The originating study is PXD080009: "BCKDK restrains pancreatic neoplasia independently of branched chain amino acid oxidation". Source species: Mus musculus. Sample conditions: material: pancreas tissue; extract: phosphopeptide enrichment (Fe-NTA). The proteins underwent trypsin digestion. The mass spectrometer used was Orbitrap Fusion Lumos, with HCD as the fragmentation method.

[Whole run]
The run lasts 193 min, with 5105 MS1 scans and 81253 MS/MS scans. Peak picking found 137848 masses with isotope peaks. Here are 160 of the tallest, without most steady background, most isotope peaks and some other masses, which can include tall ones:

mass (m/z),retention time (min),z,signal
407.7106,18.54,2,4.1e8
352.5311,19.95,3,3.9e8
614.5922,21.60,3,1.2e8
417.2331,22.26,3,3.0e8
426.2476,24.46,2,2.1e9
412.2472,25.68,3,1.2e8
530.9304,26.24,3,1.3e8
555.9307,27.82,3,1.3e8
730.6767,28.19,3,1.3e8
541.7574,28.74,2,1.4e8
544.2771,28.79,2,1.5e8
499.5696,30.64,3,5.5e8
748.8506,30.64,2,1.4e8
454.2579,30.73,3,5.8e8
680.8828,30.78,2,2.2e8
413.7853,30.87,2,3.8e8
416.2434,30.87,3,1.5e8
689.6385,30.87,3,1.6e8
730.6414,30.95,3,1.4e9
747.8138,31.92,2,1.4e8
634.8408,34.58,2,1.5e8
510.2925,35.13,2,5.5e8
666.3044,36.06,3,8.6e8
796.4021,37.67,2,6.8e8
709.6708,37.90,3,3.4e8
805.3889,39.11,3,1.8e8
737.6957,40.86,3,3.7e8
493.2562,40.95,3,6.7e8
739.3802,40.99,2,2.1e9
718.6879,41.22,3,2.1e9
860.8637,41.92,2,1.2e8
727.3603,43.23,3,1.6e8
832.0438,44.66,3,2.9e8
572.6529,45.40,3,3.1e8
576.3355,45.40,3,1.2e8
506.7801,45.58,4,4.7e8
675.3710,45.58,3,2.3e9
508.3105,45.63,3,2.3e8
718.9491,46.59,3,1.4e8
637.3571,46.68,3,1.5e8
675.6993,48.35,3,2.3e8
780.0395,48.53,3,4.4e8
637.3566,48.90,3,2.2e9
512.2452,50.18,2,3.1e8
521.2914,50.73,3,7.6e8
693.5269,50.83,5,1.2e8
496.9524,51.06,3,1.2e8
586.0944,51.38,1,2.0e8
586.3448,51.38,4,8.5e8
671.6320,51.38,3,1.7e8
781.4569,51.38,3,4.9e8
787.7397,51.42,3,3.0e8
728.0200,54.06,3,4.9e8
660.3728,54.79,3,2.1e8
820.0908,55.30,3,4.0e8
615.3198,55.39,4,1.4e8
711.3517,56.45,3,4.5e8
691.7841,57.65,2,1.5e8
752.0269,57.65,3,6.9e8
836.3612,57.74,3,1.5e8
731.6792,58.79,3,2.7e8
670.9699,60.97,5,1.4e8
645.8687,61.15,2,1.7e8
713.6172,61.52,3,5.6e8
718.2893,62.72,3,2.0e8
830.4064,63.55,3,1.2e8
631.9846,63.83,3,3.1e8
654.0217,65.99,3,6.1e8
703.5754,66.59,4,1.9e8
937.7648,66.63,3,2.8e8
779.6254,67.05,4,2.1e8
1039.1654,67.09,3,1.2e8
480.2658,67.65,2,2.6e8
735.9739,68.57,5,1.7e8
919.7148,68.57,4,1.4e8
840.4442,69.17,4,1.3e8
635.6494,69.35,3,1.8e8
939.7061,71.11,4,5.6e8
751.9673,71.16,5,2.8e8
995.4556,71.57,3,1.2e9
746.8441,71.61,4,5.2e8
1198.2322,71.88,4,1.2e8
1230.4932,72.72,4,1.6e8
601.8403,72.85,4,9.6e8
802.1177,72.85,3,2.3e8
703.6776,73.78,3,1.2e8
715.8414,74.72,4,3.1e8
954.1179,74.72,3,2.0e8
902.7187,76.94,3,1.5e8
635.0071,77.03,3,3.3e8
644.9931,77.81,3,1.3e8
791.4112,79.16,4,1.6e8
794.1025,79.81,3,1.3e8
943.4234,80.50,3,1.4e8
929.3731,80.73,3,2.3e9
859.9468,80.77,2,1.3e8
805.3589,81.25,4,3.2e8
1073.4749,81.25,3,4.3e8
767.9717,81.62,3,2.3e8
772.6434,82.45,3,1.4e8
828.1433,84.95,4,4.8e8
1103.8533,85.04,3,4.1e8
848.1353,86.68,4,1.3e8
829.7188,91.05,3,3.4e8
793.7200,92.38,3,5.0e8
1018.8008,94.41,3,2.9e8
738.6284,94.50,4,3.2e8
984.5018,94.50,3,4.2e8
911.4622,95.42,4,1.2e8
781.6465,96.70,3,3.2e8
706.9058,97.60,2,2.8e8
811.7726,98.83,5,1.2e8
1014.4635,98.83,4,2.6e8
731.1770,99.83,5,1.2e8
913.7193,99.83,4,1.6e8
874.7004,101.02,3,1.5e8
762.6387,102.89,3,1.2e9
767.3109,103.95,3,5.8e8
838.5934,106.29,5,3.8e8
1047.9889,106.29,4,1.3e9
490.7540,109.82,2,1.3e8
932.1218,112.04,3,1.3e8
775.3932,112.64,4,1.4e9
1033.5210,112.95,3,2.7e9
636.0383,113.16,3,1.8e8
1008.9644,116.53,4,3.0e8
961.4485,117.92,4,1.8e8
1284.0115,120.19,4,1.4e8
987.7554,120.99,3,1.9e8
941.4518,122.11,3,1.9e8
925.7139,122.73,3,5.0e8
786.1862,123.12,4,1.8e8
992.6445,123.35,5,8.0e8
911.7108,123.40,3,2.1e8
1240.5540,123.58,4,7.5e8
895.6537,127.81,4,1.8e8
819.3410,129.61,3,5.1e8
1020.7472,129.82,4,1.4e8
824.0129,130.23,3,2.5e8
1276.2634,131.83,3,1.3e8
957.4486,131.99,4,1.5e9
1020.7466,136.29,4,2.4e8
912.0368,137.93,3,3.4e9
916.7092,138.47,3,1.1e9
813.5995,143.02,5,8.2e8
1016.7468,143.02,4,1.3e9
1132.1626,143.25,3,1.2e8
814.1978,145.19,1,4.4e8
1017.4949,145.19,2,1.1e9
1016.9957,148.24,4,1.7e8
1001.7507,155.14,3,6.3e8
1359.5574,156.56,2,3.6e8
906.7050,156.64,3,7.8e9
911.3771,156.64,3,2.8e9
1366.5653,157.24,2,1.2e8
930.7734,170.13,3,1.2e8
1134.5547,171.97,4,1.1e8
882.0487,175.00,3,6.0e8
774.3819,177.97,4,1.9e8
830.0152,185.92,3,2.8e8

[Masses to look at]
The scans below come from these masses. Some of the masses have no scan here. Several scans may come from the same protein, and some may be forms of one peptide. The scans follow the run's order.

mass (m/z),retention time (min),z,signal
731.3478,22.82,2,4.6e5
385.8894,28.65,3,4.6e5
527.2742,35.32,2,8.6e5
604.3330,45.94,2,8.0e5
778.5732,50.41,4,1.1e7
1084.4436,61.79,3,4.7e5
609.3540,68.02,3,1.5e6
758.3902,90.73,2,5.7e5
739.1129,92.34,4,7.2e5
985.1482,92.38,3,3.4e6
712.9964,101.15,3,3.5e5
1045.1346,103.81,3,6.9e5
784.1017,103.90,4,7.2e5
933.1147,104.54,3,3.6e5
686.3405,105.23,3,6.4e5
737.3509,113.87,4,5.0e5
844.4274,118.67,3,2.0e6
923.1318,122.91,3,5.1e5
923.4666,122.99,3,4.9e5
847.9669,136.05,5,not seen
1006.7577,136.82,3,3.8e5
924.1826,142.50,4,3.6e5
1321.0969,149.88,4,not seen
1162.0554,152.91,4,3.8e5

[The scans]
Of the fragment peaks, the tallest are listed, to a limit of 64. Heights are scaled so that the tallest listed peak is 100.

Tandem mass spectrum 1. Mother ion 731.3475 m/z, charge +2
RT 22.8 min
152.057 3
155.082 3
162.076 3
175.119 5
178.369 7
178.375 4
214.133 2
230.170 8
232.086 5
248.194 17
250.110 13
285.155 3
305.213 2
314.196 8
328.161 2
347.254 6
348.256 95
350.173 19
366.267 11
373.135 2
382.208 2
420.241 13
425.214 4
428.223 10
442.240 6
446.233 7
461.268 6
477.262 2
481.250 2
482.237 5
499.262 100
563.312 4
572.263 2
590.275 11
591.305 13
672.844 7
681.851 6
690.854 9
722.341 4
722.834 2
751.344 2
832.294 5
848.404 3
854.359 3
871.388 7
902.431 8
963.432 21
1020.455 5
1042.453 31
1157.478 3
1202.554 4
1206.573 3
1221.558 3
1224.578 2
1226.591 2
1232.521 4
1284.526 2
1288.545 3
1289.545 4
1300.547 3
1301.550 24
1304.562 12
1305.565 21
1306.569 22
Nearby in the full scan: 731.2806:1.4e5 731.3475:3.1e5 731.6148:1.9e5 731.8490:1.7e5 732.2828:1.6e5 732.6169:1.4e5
Fragment annotation: 499.262 -> y5; 1042.453 -> y11; 963.432 -> b7; 591.305 -> b3; 420.241 -> b1; 871.388 -> y9; 442.240 -> y4; 1020.455 -> b8; 482.237 -> y5-NH3; 175.119 -> y1; 425.214 -> y4-NH3; 563.312 -> a3; 722.341 -> p-H2O^2; 854.359 -> y9-NH3; 848.404 -> b6; 305.213 -> cleaved tag; 328.161 -> y3-NH3; 373.135 -> P(+15.99)GSD internal; 722.834 -> p-NH3^2; 477.262 -> b2
Candidate sequences:
  (+304.21)-DGNP(+15.99)GSDGPP(+15.99)GR 75%
Protein: Collagen alpha-2(I) chain (Col1a2, Q01149), if the peptide is right

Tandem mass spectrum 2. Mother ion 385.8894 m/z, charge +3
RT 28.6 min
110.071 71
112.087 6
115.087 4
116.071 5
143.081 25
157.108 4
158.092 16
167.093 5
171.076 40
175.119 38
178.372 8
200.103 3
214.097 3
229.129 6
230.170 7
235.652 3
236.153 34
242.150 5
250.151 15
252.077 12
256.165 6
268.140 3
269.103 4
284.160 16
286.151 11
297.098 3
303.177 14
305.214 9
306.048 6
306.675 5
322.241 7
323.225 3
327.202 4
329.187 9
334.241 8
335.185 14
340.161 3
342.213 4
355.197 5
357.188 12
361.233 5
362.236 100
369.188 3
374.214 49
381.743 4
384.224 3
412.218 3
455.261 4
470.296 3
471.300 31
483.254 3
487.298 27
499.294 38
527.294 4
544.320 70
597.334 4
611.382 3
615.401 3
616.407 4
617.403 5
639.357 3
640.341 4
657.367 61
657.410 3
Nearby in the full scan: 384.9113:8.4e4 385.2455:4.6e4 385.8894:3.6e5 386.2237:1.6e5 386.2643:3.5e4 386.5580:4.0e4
Fragment annotation: 362.236 -> b1; 110.071 -> immonium H; 544.320 -> y6; 657.367 -> y7; 374.214 -> y4; 171.076 -> P(+15.99)G internal; 499.294 -> b2; 175.119 -> y1; 471.300 -> a2; 487.298 -> y5; 143.081 -> P(+15.99)G-CO internal; 158.092 -> y1-NH3; 284.160 -> P(+15.99)GL internal; 250.151 -> b2^2; 303.177 -> y3; 335.185 -> b4^2; 357.188 -> y4-NH3; 286.151 -> y3-NH3; 329.187 -> y7^2; 305.214 -> cleaved tag; 334.241 -> a1; 229.129 -> y2-NH3; 112.087 -> immonium R-NH3; 306.675 -> b3^2; 355.197 -> P(+15.99)GLA internal; 242.150 -> GLA internal; 640.341 -> y7-NH3; 527.294 -> y6-NH3; 157.108 -> y1-H2O; 412.218 -> P(+15.99)GLAG internal; 200.103 -> AGA internal; 483.254 -> P(+15.99)GLAGA internal
Candidate sequences:
  (+304.21)-GHP(+15.99)GLAGAR 90%
Protein: Collagen alpha-2(I) chain (Col1a2, Q01149)

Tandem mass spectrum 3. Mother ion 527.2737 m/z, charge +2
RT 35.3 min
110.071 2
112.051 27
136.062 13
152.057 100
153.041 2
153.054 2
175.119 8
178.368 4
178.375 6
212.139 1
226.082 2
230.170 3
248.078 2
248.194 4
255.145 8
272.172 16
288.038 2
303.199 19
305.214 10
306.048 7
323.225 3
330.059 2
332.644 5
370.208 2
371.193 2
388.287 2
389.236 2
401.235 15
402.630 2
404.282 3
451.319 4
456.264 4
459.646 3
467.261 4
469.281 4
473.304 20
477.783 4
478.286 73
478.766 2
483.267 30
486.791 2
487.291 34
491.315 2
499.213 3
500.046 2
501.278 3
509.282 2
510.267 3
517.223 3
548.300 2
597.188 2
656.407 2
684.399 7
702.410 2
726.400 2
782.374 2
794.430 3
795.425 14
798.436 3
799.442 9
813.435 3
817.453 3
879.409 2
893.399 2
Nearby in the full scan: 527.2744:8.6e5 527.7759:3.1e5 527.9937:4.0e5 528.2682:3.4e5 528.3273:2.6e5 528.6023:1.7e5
Fragment annotation: none
Candidate sequences: unassigned

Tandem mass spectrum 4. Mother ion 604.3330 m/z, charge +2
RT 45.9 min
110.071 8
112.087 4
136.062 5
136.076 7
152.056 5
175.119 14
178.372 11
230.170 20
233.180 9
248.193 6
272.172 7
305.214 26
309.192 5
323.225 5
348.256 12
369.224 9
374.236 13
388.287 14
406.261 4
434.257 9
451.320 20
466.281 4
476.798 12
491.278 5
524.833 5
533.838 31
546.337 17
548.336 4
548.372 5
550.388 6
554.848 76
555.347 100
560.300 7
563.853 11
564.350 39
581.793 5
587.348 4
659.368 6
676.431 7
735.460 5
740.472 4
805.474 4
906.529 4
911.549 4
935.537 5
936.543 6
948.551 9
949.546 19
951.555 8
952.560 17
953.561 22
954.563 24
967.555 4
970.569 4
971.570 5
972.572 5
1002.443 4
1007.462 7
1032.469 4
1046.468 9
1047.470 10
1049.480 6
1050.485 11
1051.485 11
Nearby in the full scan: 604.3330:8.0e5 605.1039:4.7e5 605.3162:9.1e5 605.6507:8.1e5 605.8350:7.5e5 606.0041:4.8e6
Fragment annotation: 305.214 -> cleaved tag; 175.119 -> y1; 272.172 -> y2; 406.261 -> b1; 548.336 -> b3; 112.087 -> immonium R-NH3
Candidate sequences:
  (+304.21)-TAATGTEPR 35%
Protein: Uncharacterized protein (Cfap418, Q9D005), if the peptide is right

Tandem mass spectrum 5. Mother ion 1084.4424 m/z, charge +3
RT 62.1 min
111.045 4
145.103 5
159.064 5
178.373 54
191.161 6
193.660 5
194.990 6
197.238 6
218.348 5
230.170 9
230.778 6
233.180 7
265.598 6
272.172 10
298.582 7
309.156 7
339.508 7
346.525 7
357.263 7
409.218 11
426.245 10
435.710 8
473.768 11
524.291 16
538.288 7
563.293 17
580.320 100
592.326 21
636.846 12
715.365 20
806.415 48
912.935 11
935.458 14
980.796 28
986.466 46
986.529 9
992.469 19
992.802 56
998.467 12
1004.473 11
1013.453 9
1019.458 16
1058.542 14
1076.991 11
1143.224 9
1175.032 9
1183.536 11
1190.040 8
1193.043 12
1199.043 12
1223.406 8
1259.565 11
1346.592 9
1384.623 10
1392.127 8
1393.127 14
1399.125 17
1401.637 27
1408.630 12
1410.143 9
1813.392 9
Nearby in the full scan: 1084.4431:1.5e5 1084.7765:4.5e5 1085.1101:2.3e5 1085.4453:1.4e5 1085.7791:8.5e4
Fragment annotation: 580.320 -> y6; 806.415 -> y8; 592.326 -> b3; 715.365 -> b11^2; 563.293 -> y6-NH3; 935.458 -> y9; 1058.542 -> b7-NH3; 1004.473 -> y10-H3PO4; 409.218 -> y4-NH3; 473.768 -> b6^2; 426.245 -> y4; 272.172 -> y2; 538.288 -> b7^2; 309.156 -> PGPG internal
Candidate sequences:
  (+304.21)-SAEPTREPGAEAES(+79.97)GS(+79.97)ES(+79.97)EPEPGPGPR 80%
Protein: Protein unc-119 homolog A (Unc119, Q9Z2R6), if the peptide is right

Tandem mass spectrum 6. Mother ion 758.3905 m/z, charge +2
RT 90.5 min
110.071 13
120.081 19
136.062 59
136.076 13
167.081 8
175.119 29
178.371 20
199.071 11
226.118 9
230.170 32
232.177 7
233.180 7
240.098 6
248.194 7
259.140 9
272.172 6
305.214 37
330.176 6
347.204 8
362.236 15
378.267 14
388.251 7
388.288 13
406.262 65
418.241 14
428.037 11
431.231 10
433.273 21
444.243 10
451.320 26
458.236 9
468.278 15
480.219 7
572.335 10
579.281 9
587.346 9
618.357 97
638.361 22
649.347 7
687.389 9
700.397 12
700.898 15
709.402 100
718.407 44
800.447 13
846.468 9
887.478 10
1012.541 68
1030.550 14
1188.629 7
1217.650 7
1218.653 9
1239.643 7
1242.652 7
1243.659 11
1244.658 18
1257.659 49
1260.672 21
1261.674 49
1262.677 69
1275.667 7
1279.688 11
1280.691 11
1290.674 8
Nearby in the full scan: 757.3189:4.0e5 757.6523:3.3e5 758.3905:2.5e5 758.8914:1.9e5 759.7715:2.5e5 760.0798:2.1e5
Fragment annotation: 709.402 -> p-H3PO4^2; 618.357 -> y6; 1012.541 -> y10-H3PO4; 406.262 -> b1; 305.214 -> cleaved tag; 175.119 -> y1; 378.267 -> a1; 418.241 -> y4; 800.447 -> b5-H3PO4; 887.478 -> b6-H3PO4; 572.335 -> b3-H3PO4; 846.468 -> y8; 259.140 -> y2-NH3; 347.204 -> y3; 330.176 -> y3-NH3
Candidate sequences:
  (+304.21)-TPS(+79.97)LDSIAATR 95%
Protein: Angiomotin-like protein 2 (Amotl2, Q8K371)

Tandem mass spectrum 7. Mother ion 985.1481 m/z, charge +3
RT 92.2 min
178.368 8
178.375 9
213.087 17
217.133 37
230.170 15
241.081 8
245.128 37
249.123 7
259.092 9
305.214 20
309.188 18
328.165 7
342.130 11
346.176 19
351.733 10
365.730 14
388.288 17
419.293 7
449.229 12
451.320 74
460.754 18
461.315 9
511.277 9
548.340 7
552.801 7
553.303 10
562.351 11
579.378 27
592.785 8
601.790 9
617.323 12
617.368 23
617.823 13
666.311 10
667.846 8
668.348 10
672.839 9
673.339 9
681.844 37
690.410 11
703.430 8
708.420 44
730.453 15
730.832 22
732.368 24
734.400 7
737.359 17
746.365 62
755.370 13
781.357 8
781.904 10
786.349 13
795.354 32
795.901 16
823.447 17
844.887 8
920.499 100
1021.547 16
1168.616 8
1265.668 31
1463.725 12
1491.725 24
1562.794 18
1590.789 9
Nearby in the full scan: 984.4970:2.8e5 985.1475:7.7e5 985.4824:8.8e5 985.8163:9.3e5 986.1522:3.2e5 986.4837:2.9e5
Fragment annotation: 920.499 -> y5; 451.320 -> y1; 746.365 -> b11-H3PO4^2; 708.420 -> y3; 245.128 -> PF internal; 217.133 -> PF-CO internal; 681.844 -> b10-H3PO4^2; 795.354 -> b11^2; 1265.668 -> y8; 579.378 -> y2; 1491.725 -> b11-H3PO4; 617.368 -> b3-H3PO4; 730.832 -> b10^2; 305.214 -> cleaved tag; 346.176 -> PFT internal; 460.754 -> y5^2; 309.188 -> b3-H3PO4^2; 213.087 -> PD internal; 823.447 -> y4; 1021.547 -> y6; 795.901 -> b12-H3PO4^2; 730.453 -> b4-H3PO4; 365.730 -> b4-H3PO4^2; 617.823 -> b9-H3PO4^2 iso1; 786.349 -> b11-H2O^2; 617.323 -> b9-H3PO4^2; 449.229 -> b5-H2O^2; 342.130 -> PDE internal; 562.351 -> y2-NH3; 690.410 -> y3-H2O; 666.311 -> b9^2; 553.303 -> b8-H3PO4^2 iso1; 461.315 -> b1; 511.277 -> y6^2; 1590.789 -> b12-H3PO4; 259.092 -> EE internal; 601.790 -> b8^2; 592.785 -> b8-H2O^2; 1168.616 -> y7; 241.081 -> EE-H2O internal; 844.887 -> b12^2; 552.801 -> b8-H3PO4^2; 249.123 -> FT internal; 328.165 -> PFT-H2O internal
Candidate sequences:
  (+304.21)-RSS(+79.97)ISGTEEEEVPFTPDEQK(+304.21) 80%
  (+304.21)-RS(+79.97)SISGTEEEEVPFTPDEQK(+304.21) 20%
Localization is not certain.
Protein: Zinc finger protein 185 (Znf185, Q62394)

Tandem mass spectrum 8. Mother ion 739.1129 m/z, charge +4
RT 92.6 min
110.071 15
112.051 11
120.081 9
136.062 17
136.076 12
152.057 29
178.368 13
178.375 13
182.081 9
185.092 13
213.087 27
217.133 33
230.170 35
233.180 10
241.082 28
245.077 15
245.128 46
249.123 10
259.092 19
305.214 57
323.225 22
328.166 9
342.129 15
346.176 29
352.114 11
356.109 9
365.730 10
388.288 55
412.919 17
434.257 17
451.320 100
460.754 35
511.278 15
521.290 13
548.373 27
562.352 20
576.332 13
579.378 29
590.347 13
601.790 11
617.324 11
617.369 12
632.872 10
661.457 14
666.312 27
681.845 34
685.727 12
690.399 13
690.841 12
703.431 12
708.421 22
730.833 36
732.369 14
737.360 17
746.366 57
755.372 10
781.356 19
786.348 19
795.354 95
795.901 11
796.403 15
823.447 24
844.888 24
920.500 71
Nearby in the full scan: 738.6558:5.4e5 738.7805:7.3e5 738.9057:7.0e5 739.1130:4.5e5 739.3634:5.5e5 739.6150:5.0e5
Fragment annotation: 451.320 -> y1; 795.354 -> b11^2; 920.500 -> y5; 305.214 -> cleaved tag; 746.366 -> b11-H3PO4^2; 245.128 -> PF internal; 730.833 -> b10^2; 460.754 -> y5^2; 681.845 -> b10-H3PO4^2; 217.133 -> PF-CO internal; 346.176 -> PFT internal; 579.378 -> y2; 241.082 -> EE-H2O internal; 666.312 -> b9^2; 213.087 -> PD internal; 823.447 -> y4; 844.888 -> b12^2; 708.421 -> y3; 562.352 -> y2-NH3; 259.092 -> EE internal; 786.348 -> b11-H2O^2; 342.129 -> PDE internal; 245.077 -> DE internal; 796.403 -> b12-H3PO4^2 iso1; 511.278 -> y6^2; 185.092 -> PD-CO internal; 617.369 -> b3-H3PO4; 601.790 -> b8^2; 617.324 -> b9-H3PO4^2; 795.901 -> b12-H3PO4^2; 365.730 -> b4-H3PO4^2; 249.123 -> FT internal; 328.166 -> PFT-H2O internal; 120.081 -> immonium F
Candidate sequences:
  (+304.21)-RSS(+79.97)ISGTEEEEVPFTPDEQK(+304.21) 55%
  (+304.21)-RS(+79.97)SISGTEEEEVPFTPDEQK(+304.21) 25%
  (+304.21)-RSSIS(+79.97)GTEEEEVPFTPDEQK(+304.21) 10%
Localization is not certain.
Protein: Zinc finger protein 185 (Znf185, Q62394)

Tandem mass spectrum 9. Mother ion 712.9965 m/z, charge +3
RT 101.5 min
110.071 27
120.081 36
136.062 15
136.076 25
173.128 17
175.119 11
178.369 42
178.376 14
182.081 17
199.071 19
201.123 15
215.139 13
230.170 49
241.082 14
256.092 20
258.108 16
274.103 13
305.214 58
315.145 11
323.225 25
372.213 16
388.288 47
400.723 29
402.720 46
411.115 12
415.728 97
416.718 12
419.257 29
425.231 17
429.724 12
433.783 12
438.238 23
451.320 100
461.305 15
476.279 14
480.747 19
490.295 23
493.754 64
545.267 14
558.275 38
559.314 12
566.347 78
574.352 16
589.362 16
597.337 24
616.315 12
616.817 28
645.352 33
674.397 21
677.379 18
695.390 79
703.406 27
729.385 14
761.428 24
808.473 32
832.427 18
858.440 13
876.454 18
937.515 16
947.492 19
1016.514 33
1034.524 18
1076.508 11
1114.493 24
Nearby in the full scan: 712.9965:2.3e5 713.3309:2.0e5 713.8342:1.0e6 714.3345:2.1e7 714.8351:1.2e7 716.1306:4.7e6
Fragment annotation: 451.320 -> y1; 695.390 -> y3; 566.347 -> y2; 305.214 -> cleaved tag; 120.081 -> immonium F; 808.473 -> y4; 419.257 -> b1; 490.295 -> b2; 677.379 -> y3-H2O; 937.515 -> y5; 559.314 -> b3-H3PO4
Candidate sequences:
  (+304.21)-NAS(+79.97)TS(+79.97)FQELEDK(+304.21) 60%
  (+304.21)-NAS(+79.97)T(+79.97)SFQELEDK(+304.21) 30%
  (+304.21)-NAST(+79.97)S(+79.97)FQELEDK(+304.21) 10%
Localization is not certain.
Protein: DnaJ homolog subfamily C member 2 (Dnajc2, P54103)

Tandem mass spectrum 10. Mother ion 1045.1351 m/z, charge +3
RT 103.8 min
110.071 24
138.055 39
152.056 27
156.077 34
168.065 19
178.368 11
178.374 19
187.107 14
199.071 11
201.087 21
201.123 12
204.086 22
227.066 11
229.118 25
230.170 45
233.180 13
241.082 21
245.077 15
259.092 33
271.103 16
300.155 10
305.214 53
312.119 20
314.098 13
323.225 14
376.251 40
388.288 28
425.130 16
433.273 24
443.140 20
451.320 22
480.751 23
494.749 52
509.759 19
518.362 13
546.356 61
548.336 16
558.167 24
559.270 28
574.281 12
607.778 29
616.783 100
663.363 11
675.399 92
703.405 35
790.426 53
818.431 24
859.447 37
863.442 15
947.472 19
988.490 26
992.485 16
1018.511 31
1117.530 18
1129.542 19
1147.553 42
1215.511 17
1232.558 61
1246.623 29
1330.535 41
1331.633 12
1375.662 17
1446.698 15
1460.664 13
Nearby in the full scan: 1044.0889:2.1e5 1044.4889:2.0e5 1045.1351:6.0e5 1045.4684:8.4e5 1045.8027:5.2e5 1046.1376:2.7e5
Fragment annotation: 675.399 -> b4; 1232.558 -> b9-H3PO4; 546.356 -> b3; 305.214 -> cleaved tag; 790.426 -> b5; 1147.553 -> y7; 1330.535 -> b9; 376.251 -> b1; 859.447 -> b6-H3PO4; 703.405 -> y3; 156.077 -> y1; 259.092 -> EE internal; 1018.511 -> y6; 1246.623 -> y8; 988.490 -> b7-H3PO4; 229.118 -> VE internal; 433.273 -> b2; 110.071 -> immonium H; 818.431 -> y4; 241.082 -> EE-H2O internal; 201.087 -> EA internal; 509.759 -> y6^2; 947.472 -> y5; 1129.542 -> y7-H2O; 1117.530 -> b8-H3PO4; 1215.511 -> b8; 1375.662 -> y9; 548.336 -> DK(+304.21) internal; 271.103 -> y2; 245.077 -> ED internal; 1446.698 -> y10; 518.362 -> a3; 1460.664 -> b11-H3PO4; 1331.633 -> b10-H3PO4; 574.281 -> y7^2; 201.123 -> VE-CO internal; 227.066 -> ED-H2O internal; 663.363 -> DK(+304.21)D internal; 300.155 -> GLE internal
Candidate sequences:
  (+304.21)-AGLEDS(+79.97)EEDVEEAEVEAEDK(+304.21)DH 99%
Protein: Tubulin beta-1 chain (Tubb1, A2AQ07)

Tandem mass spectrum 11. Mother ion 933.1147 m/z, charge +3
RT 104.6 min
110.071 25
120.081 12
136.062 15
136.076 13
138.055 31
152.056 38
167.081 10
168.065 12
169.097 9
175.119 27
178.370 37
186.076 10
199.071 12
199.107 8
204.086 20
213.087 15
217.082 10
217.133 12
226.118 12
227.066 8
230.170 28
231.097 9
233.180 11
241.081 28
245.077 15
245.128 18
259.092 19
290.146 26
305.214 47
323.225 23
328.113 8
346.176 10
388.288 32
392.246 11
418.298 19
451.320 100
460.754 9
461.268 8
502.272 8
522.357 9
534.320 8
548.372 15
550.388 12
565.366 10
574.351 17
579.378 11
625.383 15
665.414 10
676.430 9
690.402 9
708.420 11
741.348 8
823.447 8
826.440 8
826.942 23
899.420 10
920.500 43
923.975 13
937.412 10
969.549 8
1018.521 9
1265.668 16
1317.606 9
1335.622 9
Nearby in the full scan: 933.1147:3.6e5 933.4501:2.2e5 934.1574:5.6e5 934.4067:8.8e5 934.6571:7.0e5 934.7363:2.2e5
Fragment annotation: 451.320 -> y1; 305.214 -> cleaved tag; 920.500 -> y5; 574.351 -> b3-H3PO4; 1265.668 -> y8; 120.081 -> immonium F; 708.420 -> y3; 392.246 -> b1; 579.378 -> y2; 899.420 -> b6-H2O; 346.176 -> PFT internal; 1335.622 -> b10-H3PO4; 460.754 -> y5^2; 461.268 -> b2-H3PO4; 741.348 -> b4-H2O; 823.447 -> y4; 502.272 -> y6-H2O^2
Candidate sequences:
  (+304.21)-SS(+79.97)ISGTEEEEVPFTPDEQK(+304.21) 95%
Protein: Zinc finger protein 185 (Znf185, Q62394)

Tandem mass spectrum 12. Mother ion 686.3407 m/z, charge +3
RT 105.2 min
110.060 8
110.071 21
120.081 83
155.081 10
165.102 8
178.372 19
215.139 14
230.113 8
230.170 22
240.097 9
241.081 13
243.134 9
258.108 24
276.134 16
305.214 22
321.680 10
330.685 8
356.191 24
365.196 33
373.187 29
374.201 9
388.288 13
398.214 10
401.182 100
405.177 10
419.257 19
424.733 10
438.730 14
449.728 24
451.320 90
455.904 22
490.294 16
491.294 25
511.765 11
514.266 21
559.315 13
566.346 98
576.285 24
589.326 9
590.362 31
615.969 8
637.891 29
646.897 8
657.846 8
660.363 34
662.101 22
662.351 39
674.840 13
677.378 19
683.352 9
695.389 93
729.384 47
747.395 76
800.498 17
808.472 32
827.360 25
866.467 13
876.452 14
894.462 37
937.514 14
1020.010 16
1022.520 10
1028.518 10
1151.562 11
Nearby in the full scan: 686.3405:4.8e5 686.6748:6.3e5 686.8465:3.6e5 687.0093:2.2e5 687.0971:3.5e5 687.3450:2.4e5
Fragment annotation: 566.346 -> y2; 695.389 -> y3; 451.320 -> y1; 120.081 -> immonium F; 747.395 -> b5-H3PO4; 894.462 -> b6-H3PO4; 660.363 -> b4-H3PO4; 808.472 -> y4; 827.360 -> b5-H2O; 258.108 -> QE internal; 305.214 -> cleaved tag; 677.378 -> y3-H2O; 419.257 -> b1; 276.134 -> FQ internal; 490.294 -> b2; 937.514 -> y5; 215.139 -> EL-CO internal; 559.315 -> b3-H3PO4; 1151.562 -> b8-H3PO4; 1022.520 -> b7-H3PO4; 405.177 -> FQE internal; 240.097 -> QE-H2O internal; 243.134 -> EL internal; 230.113 -> QE-CO internal
Candidate sequences:
  (+304.21)-NAS(+79.97)TSFQELEDK(+304.21) 95%
Protein: DnaJ homolog subfamily C member 2 (Dnajc2, P54103)

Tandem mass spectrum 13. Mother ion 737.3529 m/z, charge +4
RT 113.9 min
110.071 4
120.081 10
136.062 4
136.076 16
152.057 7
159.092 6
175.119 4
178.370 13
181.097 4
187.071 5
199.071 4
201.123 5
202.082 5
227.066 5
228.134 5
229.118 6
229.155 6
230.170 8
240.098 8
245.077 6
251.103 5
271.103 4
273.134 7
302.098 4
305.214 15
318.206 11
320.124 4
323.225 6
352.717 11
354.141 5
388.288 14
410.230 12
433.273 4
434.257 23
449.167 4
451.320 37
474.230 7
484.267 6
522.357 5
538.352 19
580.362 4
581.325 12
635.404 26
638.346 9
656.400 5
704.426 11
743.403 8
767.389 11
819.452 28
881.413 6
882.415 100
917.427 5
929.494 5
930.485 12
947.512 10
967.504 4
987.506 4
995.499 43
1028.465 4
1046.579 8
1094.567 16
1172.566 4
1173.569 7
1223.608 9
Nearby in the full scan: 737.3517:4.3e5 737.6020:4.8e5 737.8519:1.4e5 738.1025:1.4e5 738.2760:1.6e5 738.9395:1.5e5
Fragment annotation: 882.415 -> b5; 995.499 -> b6; 451.320 -> y1; 819.452 -> y5-H3PO4; 635.404 -> y3; 434.257 -> b1; 538.352 -> y2; 1094.567 -> b7; 136.076 -> immonium Y; 305.214 -> cleaved tag; 581.325 -> b2; 410.230 -> y5-H3PO4^2; 352.717 -> y4-H3PO4^2; 318.206 -> y3^2; 704.426 -> y4-H3PO4; 767.389 -> b4; 120.081 -> immonium F; 947.512 -> y6-H3PO4; 638.346 -> b3; 1223.608 -> b8; 1046.579 -> y7-H3PO4; 245.077 -> ED internal; 229.118 -> DL internal; 201.123 -> DL-CO internal; 227.066 -> ED-H2O internal; 251.103 -> SY internal; 228.134 -> VQ internal; 202.082 -> NS internal; 917.427 -> y5; 187.071 -> GE internal; 302.098 -> GED internal; 449.167 -> FGED internal; 967.504 -> a6; 1028.465 -> y6-NH3
Candidate sequences:
  (+304.21)-EFGEDLVEQNSSYVQDS(+79.97)PSK(+304.21) 99%
Protein: mRNA cap guanine-N(7) methyltransferase (Rnmt, Q9D0L8)

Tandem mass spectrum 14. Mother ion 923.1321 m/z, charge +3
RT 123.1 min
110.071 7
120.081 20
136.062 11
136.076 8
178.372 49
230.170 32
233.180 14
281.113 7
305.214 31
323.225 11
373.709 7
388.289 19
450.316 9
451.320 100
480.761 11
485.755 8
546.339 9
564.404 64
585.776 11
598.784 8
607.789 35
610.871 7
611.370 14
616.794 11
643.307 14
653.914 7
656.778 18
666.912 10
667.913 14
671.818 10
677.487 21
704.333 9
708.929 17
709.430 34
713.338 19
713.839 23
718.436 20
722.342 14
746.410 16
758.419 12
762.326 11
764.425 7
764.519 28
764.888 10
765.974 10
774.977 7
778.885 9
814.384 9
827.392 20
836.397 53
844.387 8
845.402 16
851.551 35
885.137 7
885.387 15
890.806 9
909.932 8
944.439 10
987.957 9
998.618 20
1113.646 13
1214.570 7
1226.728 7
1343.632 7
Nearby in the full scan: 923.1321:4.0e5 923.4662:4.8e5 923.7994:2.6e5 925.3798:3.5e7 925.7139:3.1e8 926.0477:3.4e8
Fragment annotation: 451.320 -> y1; 564.404 -> y2; 836.397 -> b13-H3PO4^2; 851.551 -> y5; 607.789 -> b8-H3PO4^2; 305.214 -> cleaved tag; 764.519 -> y4; 677.487 -> y3; 998.618 -> y6; 120.081 -> immonium F; 656.778 -> b8^2; 746.410 -> b4-H3PO4; 885.387 -> b13^2; 643.307 -> b9-H3PO4^2; 722.342 -> b11-H3PO4^2; 1113.646 -> y7; 762.326 -> b11-H2O^2; 671.818 -> b10-H3PO4^2; 778.885 -> b12-H3PO4^2; 844.387 -> b4; 909.932 -> b14-H3PO4^2; 485.755 -> b6-H3PO4^2; 1226.728 -> y8; 373.709 -> b4-H3PO4^2; 110.071 -> immonium H; 1214.570 -> b8-H3PO4
Candidate sequences:
  (+304.21)-RT(+79.97)SDSHEDAGTLDFSSLLK(+304.21) 50%
  (+304.21)-RTS(+79.97)DSHEDAGTLDFSSLLK(+304.21) 45%
Localization is not certain.
Protein: Myosin-binding protein C, cardiac-type (Mybpc3, Q3UIK0)

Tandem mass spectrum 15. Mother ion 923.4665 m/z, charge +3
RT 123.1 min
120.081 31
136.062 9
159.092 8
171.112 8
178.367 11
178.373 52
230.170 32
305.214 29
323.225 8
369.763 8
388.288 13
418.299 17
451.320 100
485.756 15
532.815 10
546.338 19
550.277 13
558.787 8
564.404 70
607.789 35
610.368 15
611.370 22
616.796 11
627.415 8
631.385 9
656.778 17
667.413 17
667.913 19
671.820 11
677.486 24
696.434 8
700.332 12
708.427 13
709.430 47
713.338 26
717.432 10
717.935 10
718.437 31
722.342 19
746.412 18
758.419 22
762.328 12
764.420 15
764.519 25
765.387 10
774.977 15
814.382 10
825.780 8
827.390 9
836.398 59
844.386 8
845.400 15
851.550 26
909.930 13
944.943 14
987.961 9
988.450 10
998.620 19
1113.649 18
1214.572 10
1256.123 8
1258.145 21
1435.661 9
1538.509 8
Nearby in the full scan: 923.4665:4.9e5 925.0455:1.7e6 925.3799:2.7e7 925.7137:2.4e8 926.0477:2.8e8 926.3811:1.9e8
Fragment annotation: 451.320 -> y1; 564.404 -> y2; 836.398 -> b13-H3PO4^2; 607.789 -> b8-H3PO4^2; 120.081 -> immonium F; 305.214 -> cleaved tag; 851.550 -> y5; 764.519 -> y4; 677.486 -> y3; 722.342 -> b11-H3PO4^2; 998.620 -> y6; 1113.649 -> y7; 746.412 -> b4-H2O; 656.778 -> b8^2; 485.756 -> b6-H3PO4^2; 764.420 -> b4; 909.930 -> b14-H3PO4^2; 550.277 -> b7-H3PO4^2; 762.328 -> b11-H2O^2; 671.820 -> b10-H3PO4^2; 1214.572 -> b8-H3PO4; 631.385 -> b3-H2O
Candidate sequences:
  (+304.21)-RTSDS(+79.97)HEDAGTLDFSSLLK(+304.21) picked at isotope +1 45%
  (+304.21)-RTS(+79.97)DSHEDAGTLDFSSLLK(+304.21) picked at isotope +1 30%
  (+304.21)-RT(+79.97)SDSHEDAGTLDFSSLLK(+304.21) picked at isotope +1 20%
Localization is not certain.
Protein: Myosin-binding protein C, cardiac-type (Mybpc3, Q3UIK0)

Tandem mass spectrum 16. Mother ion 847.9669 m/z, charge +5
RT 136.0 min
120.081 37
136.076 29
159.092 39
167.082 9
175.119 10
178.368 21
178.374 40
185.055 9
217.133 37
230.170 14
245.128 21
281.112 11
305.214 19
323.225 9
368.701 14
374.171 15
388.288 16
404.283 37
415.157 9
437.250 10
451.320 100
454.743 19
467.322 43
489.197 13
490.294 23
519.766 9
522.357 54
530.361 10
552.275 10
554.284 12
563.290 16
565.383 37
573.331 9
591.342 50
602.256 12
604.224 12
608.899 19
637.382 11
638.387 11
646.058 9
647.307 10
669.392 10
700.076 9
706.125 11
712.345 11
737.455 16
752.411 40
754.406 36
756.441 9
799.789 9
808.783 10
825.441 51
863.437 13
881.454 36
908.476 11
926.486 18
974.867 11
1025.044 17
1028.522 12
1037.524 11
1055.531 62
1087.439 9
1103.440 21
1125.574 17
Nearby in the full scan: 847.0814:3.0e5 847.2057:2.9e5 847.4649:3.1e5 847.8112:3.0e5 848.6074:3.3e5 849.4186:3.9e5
Fragment annotation: 451.320 -> y1; 1055.531 -> b7; 522.357 -> y2; 825.441 -> b5; 591.342 -> b3; 752.411 -> y4; 159.092 -> immonium W; 217.133 -> PF-CO internal; 120.081 -> immonium F; 754.406 -> b4; 881.454 -> y5; 136.076 -> immonium Y; 490.294 -> b2; 245.128 -> PF internal; 305.214 -> cleaved tag; 926.486 -> b6; 1125.574 -> y7; 563.290 -> y7^2; 374.171 -> PFE internal; 863.437 -> y5-H2O; 489.197 -> PFED internal; 604.224 -> PFEDD internal; 554.284 -> y7-H2O^2; 1028.522 -> y6; 602.256 -> PFGGNE internal; 1037.524 -> b7-H2O; 908.476 -> b6-H2O; 637.382 -> y3; 573.331 -> b3-H2O
Candidate sequences:
  (+304.21)-GQTYATEWS(+79.97)DDESGNPFGGNEANGGANPFEDDAK(+304.21) 55%
  (+304.21)-GQTYATEWSDDES(+79.97)GNPFGGNEANGGANPFEDDAK(+304.21) 30%
Localization is not certain.
Protein: Protein kinase C and casein kinase substrate in neurons protein 1 (Pacsin1, Q61644)

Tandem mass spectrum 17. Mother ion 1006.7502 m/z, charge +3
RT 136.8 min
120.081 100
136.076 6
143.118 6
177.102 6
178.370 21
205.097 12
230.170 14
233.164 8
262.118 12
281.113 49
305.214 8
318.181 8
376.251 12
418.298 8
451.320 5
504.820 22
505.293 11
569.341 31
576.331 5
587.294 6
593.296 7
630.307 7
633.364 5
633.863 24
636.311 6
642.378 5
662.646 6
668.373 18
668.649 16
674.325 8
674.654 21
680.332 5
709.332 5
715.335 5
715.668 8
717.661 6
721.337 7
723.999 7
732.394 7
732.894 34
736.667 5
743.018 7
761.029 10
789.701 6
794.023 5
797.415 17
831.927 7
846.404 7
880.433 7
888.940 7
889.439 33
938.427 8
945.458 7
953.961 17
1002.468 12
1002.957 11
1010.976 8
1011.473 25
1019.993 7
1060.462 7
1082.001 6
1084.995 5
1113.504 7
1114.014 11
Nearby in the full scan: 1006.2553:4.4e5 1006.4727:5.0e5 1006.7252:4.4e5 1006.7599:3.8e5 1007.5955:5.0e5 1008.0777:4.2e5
Fragment annotation: none
Candidate sequences: unassigned

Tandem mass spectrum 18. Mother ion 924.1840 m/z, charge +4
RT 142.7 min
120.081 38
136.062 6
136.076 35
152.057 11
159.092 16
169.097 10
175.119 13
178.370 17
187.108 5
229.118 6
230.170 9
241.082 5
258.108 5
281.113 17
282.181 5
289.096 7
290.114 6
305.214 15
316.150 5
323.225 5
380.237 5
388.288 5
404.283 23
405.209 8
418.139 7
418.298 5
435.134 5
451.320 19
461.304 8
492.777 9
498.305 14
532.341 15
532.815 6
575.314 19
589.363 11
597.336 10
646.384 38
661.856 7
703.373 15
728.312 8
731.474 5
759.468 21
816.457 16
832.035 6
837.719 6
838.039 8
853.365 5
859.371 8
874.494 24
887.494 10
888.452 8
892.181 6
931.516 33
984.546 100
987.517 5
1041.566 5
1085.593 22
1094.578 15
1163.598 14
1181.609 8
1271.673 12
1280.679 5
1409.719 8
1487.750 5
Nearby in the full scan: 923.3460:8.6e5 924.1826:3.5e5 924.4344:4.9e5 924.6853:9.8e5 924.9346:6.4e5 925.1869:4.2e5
Fragment annotation: 984.546 -> y9; 646.384 -> b5; 136.076 -> immonium Y; 931.516 -> b8; 874.494 -> b7; 404.283 -> b1; 1085.593 -> y10; 759.468 -> b6; 575.314 -> y5; 816.457 -> y7; 159.092 -> immonium W; 532.341 -> b3; 1094.578 -> b9; 305.214 -> cleaved tag; 703.373 -> y6; 1163.598 -> b10-H2O; 175.119 -> y1; 1271.673 -> y11; 589.363 -> b4; 887.494 -> y8; 169.097 -> PA internal; 492.777 -> y9^2; 1181.609 -> b10; 461.304 -> b2; 1409.719 -> b12; 405.209 -> y3; 289.096 -> C(+57.02)Q internal; 418.139 -> C(+57.02)QE internal; 229.118 -> LD internal; 187.108 -> SV internal; 282.181 -> PAL internal; 316.150 -> SVE internal; 258.108 -> QE internal; 1487.750 -> y13; 1280.679 -> b11; 731.474 -> a6
Candidate sequences:
  (+304.21)-VGAGGLDGYSVEYC(+57.02)QEGC(+57.02)SEWTPALQGLTER 99%
Protein: Myosin-binding protein C, cardiac-type (Mybpc3, Q3UIK0)

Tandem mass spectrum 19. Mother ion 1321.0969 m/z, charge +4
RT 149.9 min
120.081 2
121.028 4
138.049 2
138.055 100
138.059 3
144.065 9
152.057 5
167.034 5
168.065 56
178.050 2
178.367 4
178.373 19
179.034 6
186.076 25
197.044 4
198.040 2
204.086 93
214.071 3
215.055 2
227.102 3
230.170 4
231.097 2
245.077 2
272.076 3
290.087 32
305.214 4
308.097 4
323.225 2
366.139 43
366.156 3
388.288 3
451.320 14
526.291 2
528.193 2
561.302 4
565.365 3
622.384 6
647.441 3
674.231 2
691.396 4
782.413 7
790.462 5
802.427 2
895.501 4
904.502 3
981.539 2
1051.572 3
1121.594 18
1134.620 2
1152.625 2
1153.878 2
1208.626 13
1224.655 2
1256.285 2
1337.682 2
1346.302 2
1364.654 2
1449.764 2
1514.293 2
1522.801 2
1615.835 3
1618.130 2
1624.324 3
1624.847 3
Fragment annotation: 138.055 -> ox HexNAc fragment; 204.086 -> ox HexNAc; 168.065 -> ox HexNAc-2H2O; 366.139 -> ox HexHexNAc; 290.087 -> ox NeuGc-H2O; 186.076 -> ox HexNAc-H2O; 1121.594 -> y7; 451.320 -> y1; 1208.626 -> y8; 144.065 -> ox HexNAc fragment; 782.413 -> y4; 622.384 -> y3; 790.462 -> b5; 691.396 -> b4; 895.501 -> y5; 305.214 -> cleaved tag; 308.097 -> ox NeuGc; 561.302 -> y7^2; 1624.324 -> Y1^2; 1051.572 -> b7; 904.502 -> b6; 565.365 -> y2; 227.102 -> PE internal; 1522.801 -> Y0^2; 120.081 -> immonium F; 1449.764 -> y10; 1134.620 -> b8-H2O; 528.193 -> ox Hex2HexNAc; 1152.625 -> b8
Candidate sequences:
  (+304.21)-SLGEVN(+2236.76)FTATAEALQSPELC(+57.02)GNK(+304.21) 90%
Protein: Pregnancy zone protein (Pzp, Q61838)

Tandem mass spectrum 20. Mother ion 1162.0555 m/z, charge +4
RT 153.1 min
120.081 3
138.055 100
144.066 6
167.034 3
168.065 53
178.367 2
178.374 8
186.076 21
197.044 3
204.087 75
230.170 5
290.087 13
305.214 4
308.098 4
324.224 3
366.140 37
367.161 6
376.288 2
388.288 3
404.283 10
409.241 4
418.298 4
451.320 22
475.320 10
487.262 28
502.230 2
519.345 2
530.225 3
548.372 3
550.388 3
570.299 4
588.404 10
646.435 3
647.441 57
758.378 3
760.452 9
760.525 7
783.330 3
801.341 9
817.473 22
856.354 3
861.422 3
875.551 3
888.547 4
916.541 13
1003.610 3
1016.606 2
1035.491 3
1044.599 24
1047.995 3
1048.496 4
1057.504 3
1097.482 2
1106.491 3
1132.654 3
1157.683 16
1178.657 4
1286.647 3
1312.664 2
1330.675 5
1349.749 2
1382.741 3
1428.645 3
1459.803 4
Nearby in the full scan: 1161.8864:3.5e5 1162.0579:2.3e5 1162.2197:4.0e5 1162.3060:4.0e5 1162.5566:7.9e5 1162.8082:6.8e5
Fragment annotation: none
Candidate sequences: no peptide assigned

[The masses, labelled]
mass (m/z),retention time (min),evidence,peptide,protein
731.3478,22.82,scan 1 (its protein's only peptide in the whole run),(+304.21)-DGNP(+15.99)GSDGPP(+15.99)GR (uncertain),"Col1a2, if the peptide is right (rests on one peptide)"
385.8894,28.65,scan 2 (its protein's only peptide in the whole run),(+304.21)-GHP(+15.99)GLAGAR,Col1a2 (rests on one peptide)
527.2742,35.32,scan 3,unknown,-
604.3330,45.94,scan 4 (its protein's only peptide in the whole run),(+304.21)-TAATGTEPR (only a guess),"Cfap418, if the peptide is right (rests on one peptide)"
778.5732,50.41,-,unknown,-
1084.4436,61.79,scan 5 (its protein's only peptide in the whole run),(+304.21)-SAEPTREPGAEAES(+79.97)GS(+79.97)ES(+79.97)EPEPGPGPR (uncertain),"Unc119, if the peptide is right (rests on one peptide)"
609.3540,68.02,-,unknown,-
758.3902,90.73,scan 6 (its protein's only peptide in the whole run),(+304.21)-TPS(+79.97)LDSIAATR,Amotl2 (rests on one peptide)
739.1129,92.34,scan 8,(+304.21)-RSS(+79.97)ISGTEEEEVPFTPDEQK(+304.21) (site uncertain),Znf185
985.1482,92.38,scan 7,(+304.21)-RSS(+79.97)ISGTEEEEVPFTPDEQK(+304.21) (site uncertain),Znf185
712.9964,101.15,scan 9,(+304.21)-NAS(+79.97)TS(+79.97)FQELEDK(+304.21) (site uncertain),Dnajc2
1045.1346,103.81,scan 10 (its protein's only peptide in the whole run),(+304.21)-AGLEDS(+79.97)EEDVEEAEVEAEDK(+304.21)DH,Tubb1 (rests on one peptide)
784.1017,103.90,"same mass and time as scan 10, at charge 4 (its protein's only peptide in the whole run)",(+304.21)-AGLEDS(+79.97)EEDVEEAEVEAEDK(+304.21)DH,Tubb1 (rests on one peptide)
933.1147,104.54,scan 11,(+304.21)-SS(+79.97)ISGTEEEEVPFTPDEQK(+304.21),Znf185
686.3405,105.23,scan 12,(+304.21)-NAS(+79.97)TSFQELEDK(+304.21),Dnajc2
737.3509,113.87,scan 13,(+304.21)-EFGEDLVEQNSSYVQDS(+79.97)PSK(+304.21),Rnmt
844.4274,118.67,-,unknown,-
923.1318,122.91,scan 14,(+304.21)-RT(+79.97)SDSHEDAGTLDFSSLLK(+304.21) (site uncertain),Mybpc3
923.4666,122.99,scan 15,(+304.21)-RTSDS(+79.97)HEDAGTLDFSSLLK(+304.21) picked at isotope +1 (site uncertain),Mybpc3
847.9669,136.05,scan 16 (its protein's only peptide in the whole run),(+304.21)-GQTYATEWS(+79.97)DDESGNPFGGNEANGGANPFEDDAK(+304.21) (site uncertain),Pacsin1 (rests on one peptide)
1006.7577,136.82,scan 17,unknown,-
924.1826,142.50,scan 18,(+304.21)-VGAGGLDGYSVEYC(+57.02)QEGC(+57.02)SEWTPALQGLTER,Mybpc3
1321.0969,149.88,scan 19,(+304.21)-SLGEVN(+2236.76)FTATAEALQSPELC(+57.02)GNK(+304.21),Pzp
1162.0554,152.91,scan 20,unknown,-

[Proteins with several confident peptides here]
- Scans 7, 8 and 11: 2 peptides of Zinc finger protein 185 (Znf185, Q62394). These scans cover residues 16-35 of its 352 residues.
- Scans 14, 15 and 18: 2 peptides of Myosin-binding protein C, cardiac-type (Mybpc3, Q3UIK0). These scans cover residues 288-306 and 900-930 of its 1278 residues.